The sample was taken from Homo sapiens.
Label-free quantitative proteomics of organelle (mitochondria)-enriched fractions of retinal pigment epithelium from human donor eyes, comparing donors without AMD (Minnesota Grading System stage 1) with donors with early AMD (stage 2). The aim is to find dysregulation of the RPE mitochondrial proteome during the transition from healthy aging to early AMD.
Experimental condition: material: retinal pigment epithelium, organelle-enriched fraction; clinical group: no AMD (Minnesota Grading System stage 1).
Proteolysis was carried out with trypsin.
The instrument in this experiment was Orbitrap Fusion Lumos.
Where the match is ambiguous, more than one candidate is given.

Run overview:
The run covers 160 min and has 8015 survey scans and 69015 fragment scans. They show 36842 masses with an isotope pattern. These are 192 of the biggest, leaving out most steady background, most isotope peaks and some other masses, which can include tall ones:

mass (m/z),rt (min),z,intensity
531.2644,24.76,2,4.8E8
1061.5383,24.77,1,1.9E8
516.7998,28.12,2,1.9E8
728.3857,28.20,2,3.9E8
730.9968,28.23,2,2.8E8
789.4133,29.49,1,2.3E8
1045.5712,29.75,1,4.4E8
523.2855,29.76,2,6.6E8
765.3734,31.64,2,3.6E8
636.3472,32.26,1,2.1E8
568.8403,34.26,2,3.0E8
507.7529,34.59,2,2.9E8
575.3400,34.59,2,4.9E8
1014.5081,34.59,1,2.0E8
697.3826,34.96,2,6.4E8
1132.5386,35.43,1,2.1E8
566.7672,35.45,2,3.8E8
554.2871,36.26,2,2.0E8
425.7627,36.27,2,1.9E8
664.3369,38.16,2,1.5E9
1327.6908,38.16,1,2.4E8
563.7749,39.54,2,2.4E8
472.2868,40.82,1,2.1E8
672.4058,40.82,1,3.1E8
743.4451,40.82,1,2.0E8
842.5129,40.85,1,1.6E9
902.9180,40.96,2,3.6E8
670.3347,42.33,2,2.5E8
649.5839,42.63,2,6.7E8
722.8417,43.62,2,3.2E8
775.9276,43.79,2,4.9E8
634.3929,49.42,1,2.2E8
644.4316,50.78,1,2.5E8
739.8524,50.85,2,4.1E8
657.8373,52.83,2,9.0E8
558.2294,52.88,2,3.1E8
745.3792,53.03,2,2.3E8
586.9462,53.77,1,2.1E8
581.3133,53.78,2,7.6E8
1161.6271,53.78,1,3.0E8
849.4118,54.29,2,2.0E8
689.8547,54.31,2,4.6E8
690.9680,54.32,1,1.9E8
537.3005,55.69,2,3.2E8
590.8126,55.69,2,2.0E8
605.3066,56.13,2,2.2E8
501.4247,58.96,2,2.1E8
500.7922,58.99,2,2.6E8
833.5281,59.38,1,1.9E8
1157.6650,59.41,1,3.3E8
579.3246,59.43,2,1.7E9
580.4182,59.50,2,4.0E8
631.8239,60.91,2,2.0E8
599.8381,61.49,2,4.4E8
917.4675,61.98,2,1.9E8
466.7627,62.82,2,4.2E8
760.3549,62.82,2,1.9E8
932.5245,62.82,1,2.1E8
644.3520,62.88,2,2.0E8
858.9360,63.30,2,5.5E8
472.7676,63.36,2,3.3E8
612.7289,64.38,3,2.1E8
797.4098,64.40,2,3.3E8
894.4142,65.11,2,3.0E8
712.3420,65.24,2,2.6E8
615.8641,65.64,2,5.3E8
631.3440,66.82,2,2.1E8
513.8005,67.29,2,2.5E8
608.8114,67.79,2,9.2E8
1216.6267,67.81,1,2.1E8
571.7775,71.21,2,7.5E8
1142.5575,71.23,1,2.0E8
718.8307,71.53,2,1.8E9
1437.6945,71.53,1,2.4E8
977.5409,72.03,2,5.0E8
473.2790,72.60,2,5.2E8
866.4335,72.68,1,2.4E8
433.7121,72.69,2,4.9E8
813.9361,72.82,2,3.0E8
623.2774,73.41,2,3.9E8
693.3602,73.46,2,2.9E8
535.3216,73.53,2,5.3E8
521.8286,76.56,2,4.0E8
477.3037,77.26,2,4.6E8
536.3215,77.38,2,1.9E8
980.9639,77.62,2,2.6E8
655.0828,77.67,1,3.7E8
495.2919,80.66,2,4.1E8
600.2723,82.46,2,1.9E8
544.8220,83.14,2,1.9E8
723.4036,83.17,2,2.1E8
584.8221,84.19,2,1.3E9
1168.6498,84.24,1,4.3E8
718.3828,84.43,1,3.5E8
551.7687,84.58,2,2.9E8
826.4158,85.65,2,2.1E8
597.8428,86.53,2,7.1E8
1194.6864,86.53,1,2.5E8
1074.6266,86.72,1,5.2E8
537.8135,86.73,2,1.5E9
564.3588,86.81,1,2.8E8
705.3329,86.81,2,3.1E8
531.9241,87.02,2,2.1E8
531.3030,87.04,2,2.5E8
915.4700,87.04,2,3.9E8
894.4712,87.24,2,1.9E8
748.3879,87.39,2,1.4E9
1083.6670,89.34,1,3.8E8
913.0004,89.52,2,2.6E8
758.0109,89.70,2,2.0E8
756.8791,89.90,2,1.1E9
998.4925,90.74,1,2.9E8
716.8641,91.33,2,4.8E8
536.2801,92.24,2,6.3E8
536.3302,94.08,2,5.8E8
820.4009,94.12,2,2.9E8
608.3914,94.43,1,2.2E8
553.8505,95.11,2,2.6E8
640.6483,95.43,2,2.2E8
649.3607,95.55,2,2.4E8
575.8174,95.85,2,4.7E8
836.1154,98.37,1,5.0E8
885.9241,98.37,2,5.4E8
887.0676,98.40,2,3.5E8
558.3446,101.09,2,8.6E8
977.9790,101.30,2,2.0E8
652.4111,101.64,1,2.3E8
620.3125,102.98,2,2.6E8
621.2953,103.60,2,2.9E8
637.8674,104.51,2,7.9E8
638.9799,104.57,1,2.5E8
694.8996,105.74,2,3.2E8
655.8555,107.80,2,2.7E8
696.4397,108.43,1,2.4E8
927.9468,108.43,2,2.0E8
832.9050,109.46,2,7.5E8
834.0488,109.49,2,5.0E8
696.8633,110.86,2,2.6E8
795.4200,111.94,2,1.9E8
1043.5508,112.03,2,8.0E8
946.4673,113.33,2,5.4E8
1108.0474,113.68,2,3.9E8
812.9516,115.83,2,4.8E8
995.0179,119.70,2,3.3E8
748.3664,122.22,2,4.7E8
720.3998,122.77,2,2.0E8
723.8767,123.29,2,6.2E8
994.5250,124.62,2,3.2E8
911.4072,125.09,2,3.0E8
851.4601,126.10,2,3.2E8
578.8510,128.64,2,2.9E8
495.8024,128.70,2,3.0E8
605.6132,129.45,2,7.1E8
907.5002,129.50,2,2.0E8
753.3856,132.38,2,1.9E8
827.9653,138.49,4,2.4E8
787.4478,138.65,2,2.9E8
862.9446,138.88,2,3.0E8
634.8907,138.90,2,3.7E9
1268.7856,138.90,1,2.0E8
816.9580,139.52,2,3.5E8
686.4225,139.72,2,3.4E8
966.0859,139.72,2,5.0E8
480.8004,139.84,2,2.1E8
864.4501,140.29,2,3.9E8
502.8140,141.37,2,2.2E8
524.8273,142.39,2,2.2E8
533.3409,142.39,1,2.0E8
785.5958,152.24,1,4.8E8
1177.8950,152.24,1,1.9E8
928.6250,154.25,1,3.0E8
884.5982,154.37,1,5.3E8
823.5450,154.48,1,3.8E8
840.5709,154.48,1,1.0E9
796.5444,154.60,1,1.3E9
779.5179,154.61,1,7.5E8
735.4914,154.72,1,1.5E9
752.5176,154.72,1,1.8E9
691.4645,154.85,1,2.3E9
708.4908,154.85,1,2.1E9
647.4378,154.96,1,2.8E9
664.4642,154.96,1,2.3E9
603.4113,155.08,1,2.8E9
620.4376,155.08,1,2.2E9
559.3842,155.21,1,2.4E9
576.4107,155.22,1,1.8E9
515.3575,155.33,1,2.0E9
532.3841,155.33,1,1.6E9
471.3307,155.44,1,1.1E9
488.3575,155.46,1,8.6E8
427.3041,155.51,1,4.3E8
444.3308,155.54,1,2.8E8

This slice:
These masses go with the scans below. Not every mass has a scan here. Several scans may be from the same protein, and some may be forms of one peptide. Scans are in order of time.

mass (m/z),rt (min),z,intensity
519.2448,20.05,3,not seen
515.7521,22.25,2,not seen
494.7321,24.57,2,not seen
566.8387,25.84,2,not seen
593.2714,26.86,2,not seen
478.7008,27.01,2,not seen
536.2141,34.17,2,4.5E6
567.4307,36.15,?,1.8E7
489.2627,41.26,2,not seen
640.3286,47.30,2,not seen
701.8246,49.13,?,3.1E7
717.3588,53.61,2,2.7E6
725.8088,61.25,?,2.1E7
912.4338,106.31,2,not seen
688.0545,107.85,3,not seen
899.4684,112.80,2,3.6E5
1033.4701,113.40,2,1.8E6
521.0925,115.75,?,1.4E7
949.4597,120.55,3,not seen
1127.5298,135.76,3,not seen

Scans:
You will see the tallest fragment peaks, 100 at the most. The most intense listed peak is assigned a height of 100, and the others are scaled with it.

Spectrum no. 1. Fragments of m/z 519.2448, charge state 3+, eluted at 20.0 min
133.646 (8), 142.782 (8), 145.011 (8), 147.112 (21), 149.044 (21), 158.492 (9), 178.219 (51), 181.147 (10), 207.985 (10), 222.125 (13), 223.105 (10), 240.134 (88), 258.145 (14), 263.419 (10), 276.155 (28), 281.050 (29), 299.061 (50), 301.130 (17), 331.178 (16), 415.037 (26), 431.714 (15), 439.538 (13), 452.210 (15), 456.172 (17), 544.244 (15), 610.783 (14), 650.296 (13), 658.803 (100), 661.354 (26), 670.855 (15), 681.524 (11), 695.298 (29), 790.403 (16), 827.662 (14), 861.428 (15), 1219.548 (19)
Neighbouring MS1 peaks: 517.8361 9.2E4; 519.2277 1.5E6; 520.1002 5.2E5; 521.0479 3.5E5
Ions assigned:
147.11: y_1 +K
276.16: y_2 +E
661.35: y_6
331.18: y_6 2+
790.40: y_7 +E
861.43: y_8 +A
1219.55: y_11 +DQD
658.80: y_12 2+ +P
439.54: y_12 3+
240.13: b_2 +(pyro)-EK
452.21: b_4 +PD
695.30: b_6 +QD
258.15: y_2-H2O
544.24: y_10-NH3 2+
650.30: y_12-NH3 2+
222.13: b_2-H2O
223.11: b_2-NH3
456.17: PDQD internal
Candidate peptides:
#1 (pyro)-EKPDQDAEGKAEEK 75%
#2 none of these 25%
Protein: Brain acid soluble protein 1 (BASP1, P80723), if the peptide is right

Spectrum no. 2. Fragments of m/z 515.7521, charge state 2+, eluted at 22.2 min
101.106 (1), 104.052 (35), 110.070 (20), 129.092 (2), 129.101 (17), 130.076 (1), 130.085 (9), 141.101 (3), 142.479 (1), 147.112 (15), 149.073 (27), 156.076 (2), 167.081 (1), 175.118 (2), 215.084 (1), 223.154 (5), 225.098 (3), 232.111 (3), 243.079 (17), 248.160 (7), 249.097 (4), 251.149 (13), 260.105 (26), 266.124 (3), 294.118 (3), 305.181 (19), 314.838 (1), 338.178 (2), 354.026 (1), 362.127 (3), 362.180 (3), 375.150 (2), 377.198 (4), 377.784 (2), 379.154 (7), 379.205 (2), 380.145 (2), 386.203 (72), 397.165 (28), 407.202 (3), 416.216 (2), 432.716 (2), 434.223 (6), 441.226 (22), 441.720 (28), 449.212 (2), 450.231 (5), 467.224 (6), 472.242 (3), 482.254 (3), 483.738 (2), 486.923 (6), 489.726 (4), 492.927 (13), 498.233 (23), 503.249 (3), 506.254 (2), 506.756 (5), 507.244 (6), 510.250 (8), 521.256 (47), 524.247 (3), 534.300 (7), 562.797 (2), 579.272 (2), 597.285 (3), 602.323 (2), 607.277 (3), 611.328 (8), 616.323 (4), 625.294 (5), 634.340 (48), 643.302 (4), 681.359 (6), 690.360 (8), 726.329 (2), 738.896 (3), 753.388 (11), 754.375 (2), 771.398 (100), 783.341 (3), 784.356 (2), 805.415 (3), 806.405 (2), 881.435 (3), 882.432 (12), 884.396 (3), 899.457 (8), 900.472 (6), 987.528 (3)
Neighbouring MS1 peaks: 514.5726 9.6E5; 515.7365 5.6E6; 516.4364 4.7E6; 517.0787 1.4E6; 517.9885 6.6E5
Ions assigned:
147.11: y_1 +K
248.16: y_2 +T
305.18: y_3 +G
434.22: y_4 +E
521.26: y_5 +S
634.34: y_6 +L
771.40: y_7 +H
386.20: y_7 2+
899.46: y_8 +Q
450.23: y_8 2+
260.11: b_2 +MQ
397.17: b_3 +H
510.25: b_4 +L
597.29: b_5 +S
726.33: b_6 +E
783.34: b_7 +G
884.40: b_8 +T
129.10: y_1-H2O
130.09: y_1-NH3
416.22: y_4-H2O
503.25: y_5-H2O
616.32: y_6-H2O
753.39: y_7-H2O
754.38: y_7-NH3
377.20: y_7-H2O 2+
881.44: y_8-H2O
882.43: y_8-NH3
441.23: y_8-H2O 2+
441.72: y_8-NH3 2+
243.08: b_2-NH3
379.15: b_3-H2O
579.27: b_5-H2O
232.11: a_2
482.25: a_4
507.24: precursor-NH3 2+
223.15: HL-CO internal
251.15: HL internal
266.12: QH internal
375.15: SEGT internal
379.21: QHL internal
467.22: HLSE internal
101.11: immonium K
104.05: immonium M
110.07: immonium H
Candidate peptides:
#1 MQHLSEGTK 99%
Protein: Acyl-CoA-binding domain-containing protein 5 (ACBD5, Q5T8D3)

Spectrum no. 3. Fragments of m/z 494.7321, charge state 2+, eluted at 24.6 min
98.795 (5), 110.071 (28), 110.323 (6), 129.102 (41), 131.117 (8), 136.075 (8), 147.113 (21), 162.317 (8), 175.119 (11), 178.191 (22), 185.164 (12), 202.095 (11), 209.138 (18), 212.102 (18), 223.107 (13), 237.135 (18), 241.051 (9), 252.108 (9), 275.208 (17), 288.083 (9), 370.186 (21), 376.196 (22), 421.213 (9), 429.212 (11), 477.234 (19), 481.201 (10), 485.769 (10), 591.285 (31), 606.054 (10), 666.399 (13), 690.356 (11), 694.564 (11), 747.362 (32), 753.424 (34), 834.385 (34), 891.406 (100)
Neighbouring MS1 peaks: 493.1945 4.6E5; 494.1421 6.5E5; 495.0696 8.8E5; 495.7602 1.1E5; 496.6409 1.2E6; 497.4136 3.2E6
Ions assigned:
175.12: y_1 +R
376.20: y_4 +GGS
591.29: y_6 +NT
834.39: y_8 +GW
891.41: y_9 +G
212.10: b_3 +PGG
Candidate peptides:
#1 PGGWNTGGSR 99%
Protein: Major prion protein (PRNP, P04156)

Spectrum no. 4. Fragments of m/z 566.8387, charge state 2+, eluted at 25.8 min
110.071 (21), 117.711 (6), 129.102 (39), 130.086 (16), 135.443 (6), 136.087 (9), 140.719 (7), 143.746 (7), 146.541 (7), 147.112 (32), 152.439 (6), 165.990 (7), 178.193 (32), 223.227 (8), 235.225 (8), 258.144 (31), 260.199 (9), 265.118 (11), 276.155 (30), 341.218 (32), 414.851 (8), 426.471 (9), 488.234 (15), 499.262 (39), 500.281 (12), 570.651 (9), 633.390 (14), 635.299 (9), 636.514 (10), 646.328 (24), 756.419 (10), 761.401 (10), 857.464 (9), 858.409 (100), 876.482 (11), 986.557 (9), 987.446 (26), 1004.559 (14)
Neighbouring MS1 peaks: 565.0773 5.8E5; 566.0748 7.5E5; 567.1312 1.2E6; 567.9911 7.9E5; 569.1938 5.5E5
Ions assigned:
147.11: y_1 +K
260.20: y_2 +L
633.39: y_5 +PYL
876.48: y_7 +QD
1004.56: y_8 +K
500.28: b_4
986.56: b_8
129.10: y_1-H2O
130.09: y_1-NH3
Candidate peptides:
#1 KKQDPYLLK 99%
Protein: Transducin beta-like protein 2 (TBL2, Q9Y4P3)
Likely interfering peptide: LRNDFPDEK/2 at m/z 567.28, with y_2 276.16, y_4 488.23, b_4 499.26, y_5 635.30, b_5 646.33, b_7 858.41, b_8 987.45

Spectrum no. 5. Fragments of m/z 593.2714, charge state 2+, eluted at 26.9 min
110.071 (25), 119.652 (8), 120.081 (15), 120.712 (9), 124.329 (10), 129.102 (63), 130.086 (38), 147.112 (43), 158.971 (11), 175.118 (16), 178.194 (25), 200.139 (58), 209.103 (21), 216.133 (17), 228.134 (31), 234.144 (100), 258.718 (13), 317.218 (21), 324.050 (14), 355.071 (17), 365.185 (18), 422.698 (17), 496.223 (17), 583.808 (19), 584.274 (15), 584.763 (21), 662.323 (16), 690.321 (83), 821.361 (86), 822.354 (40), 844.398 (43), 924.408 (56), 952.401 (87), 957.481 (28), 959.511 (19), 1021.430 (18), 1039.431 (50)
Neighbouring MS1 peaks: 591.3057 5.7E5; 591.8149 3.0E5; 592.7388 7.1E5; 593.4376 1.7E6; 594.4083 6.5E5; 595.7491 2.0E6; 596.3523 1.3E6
Ions assigned:
147.11: y_1 +K
234.14: y_2 +S
365.19: y_3 +M
496.22: y_4 +M
690.32: b_5
821.36: b_6 +M
952.40: b_7 +M
1039.43: b_8 +S
129.10: y_1-H2O
130.09: y_1-NH3
216.13: y_2-H2O
1021.43: b_8-H2O
662.32: a_5
924.41: a_7
584.76: precursor-NH3 2+
120.08: immonium F
Candidate peptides:
#1 RFEQEMMSK 99%
Protein: STE20-like serine/threonine-protein kinase (SLK, Q9H2G2)

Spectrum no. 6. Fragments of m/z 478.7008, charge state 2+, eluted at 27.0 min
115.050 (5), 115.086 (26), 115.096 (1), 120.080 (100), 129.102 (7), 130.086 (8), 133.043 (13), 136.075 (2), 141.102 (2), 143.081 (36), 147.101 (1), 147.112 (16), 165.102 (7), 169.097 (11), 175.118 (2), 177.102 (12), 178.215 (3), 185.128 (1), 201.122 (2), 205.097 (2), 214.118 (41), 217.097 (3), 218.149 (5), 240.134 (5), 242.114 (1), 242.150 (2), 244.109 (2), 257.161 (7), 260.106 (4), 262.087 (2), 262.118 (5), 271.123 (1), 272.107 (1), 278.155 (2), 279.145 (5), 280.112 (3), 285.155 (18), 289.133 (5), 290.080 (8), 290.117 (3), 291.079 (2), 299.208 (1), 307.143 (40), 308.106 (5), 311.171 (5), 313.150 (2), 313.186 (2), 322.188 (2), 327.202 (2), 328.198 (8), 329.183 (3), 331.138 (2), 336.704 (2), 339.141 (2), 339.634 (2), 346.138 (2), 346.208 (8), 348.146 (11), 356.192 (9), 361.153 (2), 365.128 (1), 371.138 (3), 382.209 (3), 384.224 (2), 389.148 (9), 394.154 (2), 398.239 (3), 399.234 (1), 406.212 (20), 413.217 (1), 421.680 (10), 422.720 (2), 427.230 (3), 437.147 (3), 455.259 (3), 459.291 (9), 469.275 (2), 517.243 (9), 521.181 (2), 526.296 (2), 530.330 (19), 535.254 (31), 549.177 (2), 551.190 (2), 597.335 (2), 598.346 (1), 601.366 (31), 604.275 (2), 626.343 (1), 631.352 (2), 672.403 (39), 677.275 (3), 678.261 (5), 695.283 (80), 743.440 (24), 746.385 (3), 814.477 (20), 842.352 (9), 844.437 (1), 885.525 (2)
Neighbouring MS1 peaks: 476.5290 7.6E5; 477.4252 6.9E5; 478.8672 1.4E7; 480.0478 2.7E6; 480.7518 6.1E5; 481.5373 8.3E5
Ions assigned:
147.11: y_1 +K
307.14: y_2 +C(cam)
406.21: y_3 +V
535.25: y_4 +E
695.28: y_5 +C(cam)
348.15: y_5 2+
842.35: y_6 +F
421.68: y_6 2+
115.05: b_2 +GG
262.12: b_3 +F
551.19: b_5 +C(cam)E
129.10: y_1-H2O
130.09: y_1-NH3
289.13: y_2-H2O
290.12: y_2-NH3
517.24: y_4-H2O
677.28: y_5-H2O
678.26: y_5-NH3
339.14: y_5-H2O 2+
339.63: y_5-NH3 2+
244.11: b_3-H2O
177.10: GF-CO internal
205.10: GF internal
260.11: VC(cam) internal
262.09: C(cam)E-CO internal
280.11: FC(cam)-CO internal
290.08: C(cam)E internal
308.11: FC(cam) internal
365.13: GFC(cam) internal
371.14: C(cam)EV-H2O internal
389.15: C(cam)EV internal
437.15: FC(cam)E internal
549.18: C(cam)EVC(cam) internal
120.08: immonium F
133.04: immonium C(cam)
Candidate peptides:
#1 GGFC(cam)EVC(cam)K 99%
Protein: Prosaposin (PSAP, P07602)

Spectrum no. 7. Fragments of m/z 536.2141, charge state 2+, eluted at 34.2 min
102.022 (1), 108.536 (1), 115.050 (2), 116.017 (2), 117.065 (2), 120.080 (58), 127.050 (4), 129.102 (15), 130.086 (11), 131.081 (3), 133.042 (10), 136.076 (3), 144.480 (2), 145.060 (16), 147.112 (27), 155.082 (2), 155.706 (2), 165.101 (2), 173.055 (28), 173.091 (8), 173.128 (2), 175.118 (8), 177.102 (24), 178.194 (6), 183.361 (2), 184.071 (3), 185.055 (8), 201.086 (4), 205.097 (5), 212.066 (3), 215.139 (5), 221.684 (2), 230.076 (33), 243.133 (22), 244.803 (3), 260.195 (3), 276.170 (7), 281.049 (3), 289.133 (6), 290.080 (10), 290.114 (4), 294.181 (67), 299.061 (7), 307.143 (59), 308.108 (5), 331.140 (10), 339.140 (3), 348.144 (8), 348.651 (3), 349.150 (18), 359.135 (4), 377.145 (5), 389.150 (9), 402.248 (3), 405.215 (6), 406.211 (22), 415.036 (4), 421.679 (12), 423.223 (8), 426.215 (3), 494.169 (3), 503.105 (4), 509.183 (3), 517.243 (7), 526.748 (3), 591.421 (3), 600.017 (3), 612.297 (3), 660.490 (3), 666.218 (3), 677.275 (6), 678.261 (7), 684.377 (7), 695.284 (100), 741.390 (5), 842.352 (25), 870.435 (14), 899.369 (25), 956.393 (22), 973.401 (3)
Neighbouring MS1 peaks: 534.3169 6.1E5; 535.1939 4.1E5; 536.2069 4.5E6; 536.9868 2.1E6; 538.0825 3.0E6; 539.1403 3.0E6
Relative to scan 6, this peptide measures about 115.03 Da heavier. Shared peaks include scan 6's y_1, y_2, y_3, y_5, y_5 2+, y_6 and y_6 2+. Shifted by that mass: scan 6's b_2 to 230.08 (b_3 here), b_3 to 377.15 (b_4 here), b_5 to 666.22 (b_6 here).
Ions assigned:
147.11: y_1 +K
307.14: y_2 +C(cam)
406.21: y_3 +V
695.28: y_5 +C(cam)E
348.14: y_5 2+
842.35: y_6 +F
421.68: y_6 2+
899.37: y_7 +G
956.39: y_8 +G
173.06: b_2 +DG
230.08: b_3 +G
377.15: b_4 +F
666.22: b_6 +C(cam)E
129.10: y_1-H2O
130.09: y_1-NH3
289.13: y_2-H2O
290.11: y_2-NH3
517.24: y_4-H2O
677.28: y_5-H2O
678.26: y_5-NH3
339.14: y_5-H2O 2+
212.07: b_3-H2O
359.14: b_4-H2O
145.06: a_2
349.15: a_4
115.05: GG internal
177.10: GF-CO internal
205.10: GF internal
290.08: C(cam)E internal
308.11: FC(cam) internal
389.15: C(cam)EV internal
494.17: GFC(cam)E internal
120.08: immonium F
133.04: immonium C(cam)
Candidate peptides:
#1 DGGFC(cam)EVC(cam)K 99%
Protein: Prosaposin (PSAP, P07602)

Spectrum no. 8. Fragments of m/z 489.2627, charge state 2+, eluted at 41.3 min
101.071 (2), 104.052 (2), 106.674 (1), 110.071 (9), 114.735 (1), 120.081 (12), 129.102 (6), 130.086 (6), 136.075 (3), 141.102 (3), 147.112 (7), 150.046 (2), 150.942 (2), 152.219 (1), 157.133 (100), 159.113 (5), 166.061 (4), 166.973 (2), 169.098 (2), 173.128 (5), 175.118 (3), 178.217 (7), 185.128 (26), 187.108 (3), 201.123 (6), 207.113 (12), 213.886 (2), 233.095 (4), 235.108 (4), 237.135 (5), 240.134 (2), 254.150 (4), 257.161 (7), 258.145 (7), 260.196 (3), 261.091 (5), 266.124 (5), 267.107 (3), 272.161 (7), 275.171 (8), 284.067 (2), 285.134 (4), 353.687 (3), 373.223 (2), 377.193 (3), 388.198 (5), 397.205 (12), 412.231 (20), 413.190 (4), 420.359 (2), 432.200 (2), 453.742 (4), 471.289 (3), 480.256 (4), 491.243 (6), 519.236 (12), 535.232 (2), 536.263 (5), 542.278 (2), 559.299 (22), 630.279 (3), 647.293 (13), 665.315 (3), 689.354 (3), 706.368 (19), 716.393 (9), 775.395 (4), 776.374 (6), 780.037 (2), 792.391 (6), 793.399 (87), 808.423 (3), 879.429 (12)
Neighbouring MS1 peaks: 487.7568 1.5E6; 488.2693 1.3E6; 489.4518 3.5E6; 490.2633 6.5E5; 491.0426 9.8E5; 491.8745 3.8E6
Ions assigned:
147.11: y_1 +K
275.17: y_2 +Q
412.23: y_3 +H
559.30: y_4 +F
706.37: y_5 +F
353.69: y_5 2+
793.40: y_6 +S
397.21: y_6 2+
453.74: y_7 2+ +L
185.13: b_2 +AL
272.16: b_3 +S
129.10: y_1-H2O
130.09: y_1-NH3
257.16: y_2-H2O
258.15: y_2-NH3
542.28: y_4-NH3
775.40: y_6-H2O
776.37: y_6-NH3
388.20: y_6-H2O 2+
254.15: b_3-H2O
157.13: a_2
480.26: precursor-H2O 2+
173.13: LS-CO internal
201.12: LS internal
207.11: SF-CO internal
235.11: SF internal
266.12: HQ internal
285.13: FH internal
413.19: FHQ internal
432.20: FFH internal
519.24: SFFH internal
101.07: immonium Q
110.07: immonium H
120.08: immonium F
Candidate peptides:
#1 ALSFFHQK 99%
Protein: Semaphorin-4A (SEMA4A, Q9H3S1)

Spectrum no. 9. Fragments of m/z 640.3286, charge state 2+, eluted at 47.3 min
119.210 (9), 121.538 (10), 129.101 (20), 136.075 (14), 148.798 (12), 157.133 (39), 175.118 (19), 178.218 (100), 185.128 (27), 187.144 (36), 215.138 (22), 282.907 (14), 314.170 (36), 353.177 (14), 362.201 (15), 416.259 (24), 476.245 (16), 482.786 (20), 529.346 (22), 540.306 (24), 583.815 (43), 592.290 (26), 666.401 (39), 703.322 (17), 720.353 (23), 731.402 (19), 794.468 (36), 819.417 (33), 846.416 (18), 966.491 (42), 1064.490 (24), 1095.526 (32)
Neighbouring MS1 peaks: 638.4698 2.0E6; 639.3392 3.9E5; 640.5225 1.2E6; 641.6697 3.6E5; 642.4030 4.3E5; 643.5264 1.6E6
Ions assigned:
362.20: y_3 +SQK
592.29: y_5 +TE
720.35: y_6 +Q
819.42: y_7 +V
966.49: y_8 +F
1095.53: y_9 +E
185.13: b_2 +AL
314.17: b_3 +E
129.10: y_1-H2O
703.32: y_6-NH3
157.13: a_2
476.25: FVQT internal
Candidate peptides:
#1 ALEFVQTESQK 99%
Protein: Golgin subfamily B member 1 (GOLGB1, Q14789)

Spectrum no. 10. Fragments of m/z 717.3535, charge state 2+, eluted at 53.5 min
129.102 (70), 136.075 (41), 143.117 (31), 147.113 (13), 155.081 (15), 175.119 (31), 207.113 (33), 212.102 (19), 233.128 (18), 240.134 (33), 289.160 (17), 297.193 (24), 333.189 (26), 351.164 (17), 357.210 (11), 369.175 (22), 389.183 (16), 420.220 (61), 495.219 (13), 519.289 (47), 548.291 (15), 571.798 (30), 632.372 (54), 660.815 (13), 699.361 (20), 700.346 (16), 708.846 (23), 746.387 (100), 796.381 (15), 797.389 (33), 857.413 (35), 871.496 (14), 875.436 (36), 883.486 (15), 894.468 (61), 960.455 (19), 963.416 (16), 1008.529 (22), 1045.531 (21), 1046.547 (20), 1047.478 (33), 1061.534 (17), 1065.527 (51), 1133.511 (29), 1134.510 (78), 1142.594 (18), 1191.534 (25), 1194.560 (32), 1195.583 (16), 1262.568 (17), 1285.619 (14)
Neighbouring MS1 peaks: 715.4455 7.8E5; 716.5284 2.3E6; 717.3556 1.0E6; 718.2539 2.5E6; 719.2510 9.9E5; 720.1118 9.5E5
Ions assigned:
175.12: y_1 +R
333.19: y_3 +GT
420.22: y_4 +S
519.29: y_5 +V
632.37: y_6 +I
894.47: y_8 +FD
1065.53: y_10 +GN
240.13: b_2 +(pyro)-QK
369.18: b_3 +E
351.16: b_3-H2O
708.85: precursor-NH3 2+
357.21: IVSG internal
Candidate peptides:
#1 (pyro)-QKEGNFDIVSGTR 99%
Protein: Dolichol-phosphate mannosyltransferase subunit 1 (DPM1, O60762)

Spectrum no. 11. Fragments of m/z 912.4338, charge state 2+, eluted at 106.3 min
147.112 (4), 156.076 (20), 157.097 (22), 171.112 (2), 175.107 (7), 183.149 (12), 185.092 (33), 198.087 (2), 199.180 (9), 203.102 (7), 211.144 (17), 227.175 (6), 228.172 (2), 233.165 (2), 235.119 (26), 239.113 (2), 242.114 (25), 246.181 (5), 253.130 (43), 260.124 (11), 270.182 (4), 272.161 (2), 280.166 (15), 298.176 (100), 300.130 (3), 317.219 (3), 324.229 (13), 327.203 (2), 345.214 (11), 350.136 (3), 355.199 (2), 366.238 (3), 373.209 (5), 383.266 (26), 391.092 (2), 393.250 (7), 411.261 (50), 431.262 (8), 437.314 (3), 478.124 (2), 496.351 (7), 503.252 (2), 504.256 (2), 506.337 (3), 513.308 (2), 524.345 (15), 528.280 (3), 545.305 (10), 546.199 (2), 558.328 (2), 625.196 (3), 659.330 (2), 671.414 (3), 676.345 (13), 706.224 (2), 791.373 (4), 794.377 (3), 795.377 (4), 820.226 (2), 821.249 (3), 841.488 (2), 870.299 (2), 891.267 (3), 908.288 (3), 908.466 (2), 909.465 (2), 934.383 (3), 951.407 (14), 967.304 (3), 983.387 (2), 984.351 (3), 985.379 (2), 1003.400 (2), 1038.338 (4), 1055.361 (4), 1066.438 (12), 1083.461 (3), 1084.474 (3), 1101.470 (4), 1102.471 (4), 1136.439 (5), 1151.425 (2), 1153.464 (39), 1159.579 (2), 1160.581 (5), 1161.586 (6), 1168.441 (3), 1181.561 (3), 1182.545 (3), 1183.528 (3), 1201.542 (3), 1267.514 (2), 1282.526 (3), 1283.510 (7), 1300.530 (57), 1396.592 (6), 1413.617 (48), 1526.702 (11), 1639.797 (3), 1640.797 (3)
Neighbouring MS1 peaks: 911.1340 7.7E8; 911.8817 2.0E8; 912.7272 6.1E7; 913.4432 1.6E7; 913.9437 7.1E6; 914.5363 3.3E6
Ions assigned:
147.11: y_1 +K
246.18: y_2 +V
317.22: y_3 +A
431.26: y_4 +N
545.31: y_5 +N
676.35: y_6 +M
791.37: y_7 +D
951.41: y_8 +C(cam)
1066.44: y_9 +D
1153.46: y_10 +S
1300.53: y_11 +F
1413.62: y_12 +I
1526.70: y_13 +I
1639.80: y_14 +L
185.09: b_2 +SP
298.18: b_3 +L
411.26: b_4 +I
524.35: b_5 +I
671.41: b_6 +F
228.17: y_2-H2O
528.28: y_5-NH3
934.38: y_8-NH3
1136.44: y_10-NH3
1282.53: y_11-H2O
1283.51: y_11-NH3
1396.59: y_12-NH3
280.17: b_3-H2O
393.25: b_4-H2O
506.34: b_5-H2O
157.10: a_2
270.18: a_3
383.27: a_4
496.35: a_5
171.11: AV internal
183.15: PL-CO internal
199.18: LI-CO internal
211.14: PL internal
227.18: LI internal
300.13: NNA internal
324.23: PLI internal
350.14: FSD internal
391.09: DC(cam)D internal
437.31: PLII internal
478.12: SDC(cam)D internal
1640.80: y_14 13C
Candidate peptides:
#1 SPLIIFSDC(cam)DMNNAVK 99%
Protein: 4-trimethylaminobutyraldehyde dehydrogenase (ALDH9A1, P49189)

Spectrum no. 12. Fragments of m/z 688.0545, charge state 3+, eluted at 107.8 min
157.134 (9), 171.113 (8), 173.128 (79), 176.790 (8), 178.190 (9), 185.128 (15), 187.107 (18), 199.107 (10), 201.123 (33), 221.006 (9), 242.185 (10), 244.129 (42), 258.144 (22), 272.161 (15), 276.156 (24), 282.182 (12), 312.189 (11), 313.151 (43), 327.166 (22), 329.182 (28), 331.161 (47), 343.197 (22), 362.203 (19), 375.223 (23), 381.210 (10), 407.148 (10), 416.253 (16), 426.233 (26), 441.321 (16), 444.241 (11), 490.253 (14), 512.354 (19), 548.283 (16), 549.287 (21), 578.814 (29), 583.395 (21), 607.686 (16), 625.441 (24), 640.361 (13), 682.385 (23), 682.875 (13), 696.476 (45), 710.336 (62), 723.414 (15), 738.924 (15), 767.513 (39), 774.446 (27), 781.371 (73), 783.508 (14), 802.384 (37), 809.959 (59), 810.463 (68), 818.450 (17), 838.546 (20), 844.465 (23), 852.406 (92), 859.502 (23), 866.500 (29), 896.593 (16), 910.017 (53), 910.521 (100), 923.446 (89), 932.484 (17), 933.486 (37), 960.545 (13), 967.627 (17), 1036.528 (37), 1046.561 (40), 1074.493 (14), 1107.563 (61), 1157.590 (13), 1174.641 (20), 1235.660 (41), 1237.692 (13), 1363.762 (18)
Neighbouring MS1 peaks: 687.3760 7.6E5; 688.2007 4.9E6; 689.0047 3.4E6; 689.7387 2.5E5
Ions assigned:
276.16: y_2 +EK
375.22: y_3 +V
490.25: y_4 +D
327.17: y_5 2+ +Y
710.34: y_6 +G
781.37: y_7 +A
852.41: y_8 +A
923.45: y_9 +A
1036.53: y_10 +L
1107.56: y_11 +A
1235.66: y_12 +K
1363.76: y_13 +K
682.39: y_13 2+
738.92: y_14 2+ +L
774.45: y_15 2+ +A
809.96: y_16 2+ +A
866.50: y_17 2+ +L
910.02: y_18 2+ +S
244.13: b_3 +SGV
331.16: b_4 +S
444.24: b_5 +L
844.47: b_18 2+
258.14: y_2-H2O
313.15: b_4-H2O
426.23: b_5-H2O
810.46: b_9-NH3
157.13: LA-CO internal
185.13: LA internal
187.11: VS internal
242.19: LK internal
272.16: SLA internal
343.20: SLAA internal
441.32: ALKK internal
910.52: y_18 2+ 13C
Candidate peptides:
#1 SGVSLAALKKALAAAGYDVEK 99%
Protein: Histone H1.2 (H1-2, P16403) (or a close relative)
Likely interfering peptide: SIQLDGLVWGASK/2 at m/z 687.37, with b_2 201.12, b_3 329.18, y_4 362.20, y_5 548.28, y_9 932.48

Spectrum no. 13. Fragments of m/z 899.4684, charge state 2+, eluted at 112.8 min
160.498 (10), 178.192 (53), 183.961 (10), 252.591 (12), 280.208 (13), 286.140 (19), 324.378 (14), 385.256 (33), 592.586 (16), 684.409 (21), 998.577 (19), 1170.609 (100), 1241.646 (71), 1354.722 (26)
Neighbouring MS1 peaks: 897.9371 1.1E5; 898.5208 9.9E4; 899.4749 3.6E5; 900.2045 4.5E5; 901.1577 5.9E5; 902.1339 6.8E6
Ions assigned:
385.26: y_3 +PLR
684.41: y_6 +GLE
998.58: y_9 +NSL
1170.61: y_11 +GD
1241.65: y_12 +A
1354.72: y_13 +L
286.14: LGD internal
Candidate peptides:
#1 SALGDLAGDNSLGLEPLR 90%
Protein: E3 ubiquitin-protein ligase RNF130 (RNF130, Q86XS8)

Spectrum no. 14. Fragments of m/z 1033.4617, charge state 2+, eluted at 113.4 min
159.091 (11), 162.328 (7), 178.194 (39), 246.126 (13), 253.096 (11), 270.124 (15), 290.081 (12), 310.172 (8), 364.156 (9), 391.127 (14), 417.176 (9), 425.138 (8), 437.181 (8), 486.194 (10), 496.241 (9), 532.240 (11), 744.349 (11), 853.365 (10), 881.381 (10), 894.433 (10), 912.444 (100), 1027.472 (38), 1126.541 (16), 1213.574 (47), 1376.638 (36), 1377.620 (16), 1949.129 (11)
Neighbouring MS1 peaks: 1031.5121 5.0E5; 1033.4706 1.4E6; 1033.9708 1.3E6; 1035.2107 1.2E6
Ions assigned:
310.17: y_2 +YK
496.24: y_4 +DA
744.35: y_6 +TF
912.44: y_8 +PA
1027.47: y_9 +D
1126.54: y_10 +V
1213.57: y_11 +S
1376.64: y_12 +Y
417.18: b_3 +WTE
853.37: b_6 +C(cam)LY
894.43: y_8-H2O
881.38: y_15-NH3 2+
270.12: b_2-H2O
290.08: EC(cam) internal
391.13: TEC(cam) internal
532.24: PATFD internal
159.09: immonium W
Candidate peptides:
#1 WTEC(cam)LYSVDPATFDAYK 99%
Protein: Oxysterol-binding protein-related protein 1 (OSBPL1A, Q9BXW6)

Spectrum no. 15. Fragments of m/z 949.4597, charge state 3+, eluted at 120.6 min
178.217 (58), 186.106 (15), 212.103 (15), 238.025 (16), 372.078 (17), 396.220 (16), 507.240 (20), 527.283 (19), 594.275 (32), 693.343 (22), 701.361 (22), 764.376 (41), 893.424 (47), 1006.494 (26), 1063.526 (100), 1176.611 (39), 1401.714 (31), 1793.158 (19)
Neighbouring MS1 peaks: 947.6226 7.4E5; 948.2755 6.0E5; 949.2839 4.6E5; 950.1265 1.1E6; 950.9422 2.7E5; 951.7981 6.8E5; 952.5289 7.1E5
Ions assigned:
507.24: y_5
594.28: y_6 +S
693.34: y_7 +V
764.38: y_8 +A
893.42: y_9 +E
1006.49: y_10 +L
1063.53: y_11 +G
1176.61: y_12 +L
1401.71: y_15 +PGA
701.36: y_15 2+
527.28: b_6
212.10: GPG internal
Candidate peptides:
#1 VGEAGLLSVDC(cam)SEAGPGALGLEAVSDSGTK 90%
Protein: Filamin-B (FLNB, O75369)

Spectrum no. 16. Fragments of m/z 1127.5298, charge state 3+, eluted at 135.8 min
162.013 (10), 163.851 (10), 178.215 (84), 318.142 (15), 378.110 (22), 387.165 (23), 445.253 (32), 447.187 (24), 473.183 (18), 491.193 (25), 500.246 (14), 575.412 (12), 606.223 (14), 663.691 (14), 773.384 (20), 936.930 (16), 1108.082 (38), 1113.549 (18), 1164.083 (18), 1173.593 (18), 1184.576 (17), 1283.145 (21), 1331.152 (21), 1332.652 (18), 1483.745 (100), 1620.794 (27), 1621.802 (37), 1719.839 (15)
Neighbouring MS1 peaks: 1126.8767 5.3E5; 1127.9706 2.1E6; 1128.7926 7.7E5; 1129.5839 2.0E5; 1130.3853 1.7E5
Ions assigned:
445.25: y_4
773.38: y_8
1483.75: y_16
1620.79: y_17 +H
1719.84: y_18 +V
1108.08: y_23 2+
1331.15: y_27 2+
378.11: b_3 +C(pyrocam)FS
491.19: b_4 +I
606.22: b_5 +D
1164.08: y_24-NH3 2+
473.18: b_4-H2O
318.14: PGY internal
447.19: PGYE internal
1621.80: y_17 13C
Candidate peptides:
#1 C(pyrocam)FSIDNPGYEPEVVAVHPGGDTVAIGGVDGNVR 40%
#2 none of these 60%
Protein: WD repeat-containing protein 1 (WDR1, O75083), if the peptide is right

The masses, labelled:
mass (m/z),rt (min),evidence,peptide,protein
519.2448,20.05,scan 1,(pyro)-EKPDQDAEGKAEEK (uncertain),"BASP1, if the peptide is right"
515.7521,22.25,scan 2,MQHLSEGTK,ACBD5
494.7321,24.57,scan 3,PGGWNTGGSR,PRNP
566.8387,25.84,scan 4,KKQDPYLLK,TBL2
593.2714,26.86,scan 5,RFEQEMMSK,SLK
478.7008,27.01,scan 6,GGFC(cam)EVC(cam)K,PSAP
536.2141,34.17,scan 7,DGGFC(cam)EVC(cam)K,PSAP
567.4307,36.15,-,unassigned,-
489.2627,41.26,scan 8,ALSFFHQK,SEMA4A
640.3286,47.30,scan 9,ALEFVQTESQK,GOLGB1
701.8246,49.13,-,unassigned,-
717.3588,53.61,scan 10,(pyro)-QKEGNFDIVSGTR,DPM1
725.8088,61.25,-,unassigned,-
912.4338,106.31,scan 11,SPLIIFSDC(cam)DMNNAVK,ALDH9A1
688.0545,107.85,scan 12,SGVSLAALKKALAAAGYDVEK,H1-2 (or a close relative)
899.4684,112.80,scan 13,SALGDLAGDNSLGLEPLR,RNF130
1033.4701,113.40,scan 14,WTEC(cam)LYSVDPATFDAYK,OSBPL1A
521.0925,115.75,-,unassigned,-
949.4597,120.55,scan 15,VGEAGLLSVDC(cam)SEAGPGALGLEAVSDSGTK,FLNB
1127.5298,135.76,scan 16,C(pyrocam)FSIDNPGYEPEVVAVHPGGDTVAIGGVDGNVR (only a guess),"WDR1, if the peptide is right"

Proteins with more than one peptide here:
- Scans 6 and 7: 2 peptides of Prosaposin (PSAP, P07602). These scans cover residues 405-413 of its 524 residues.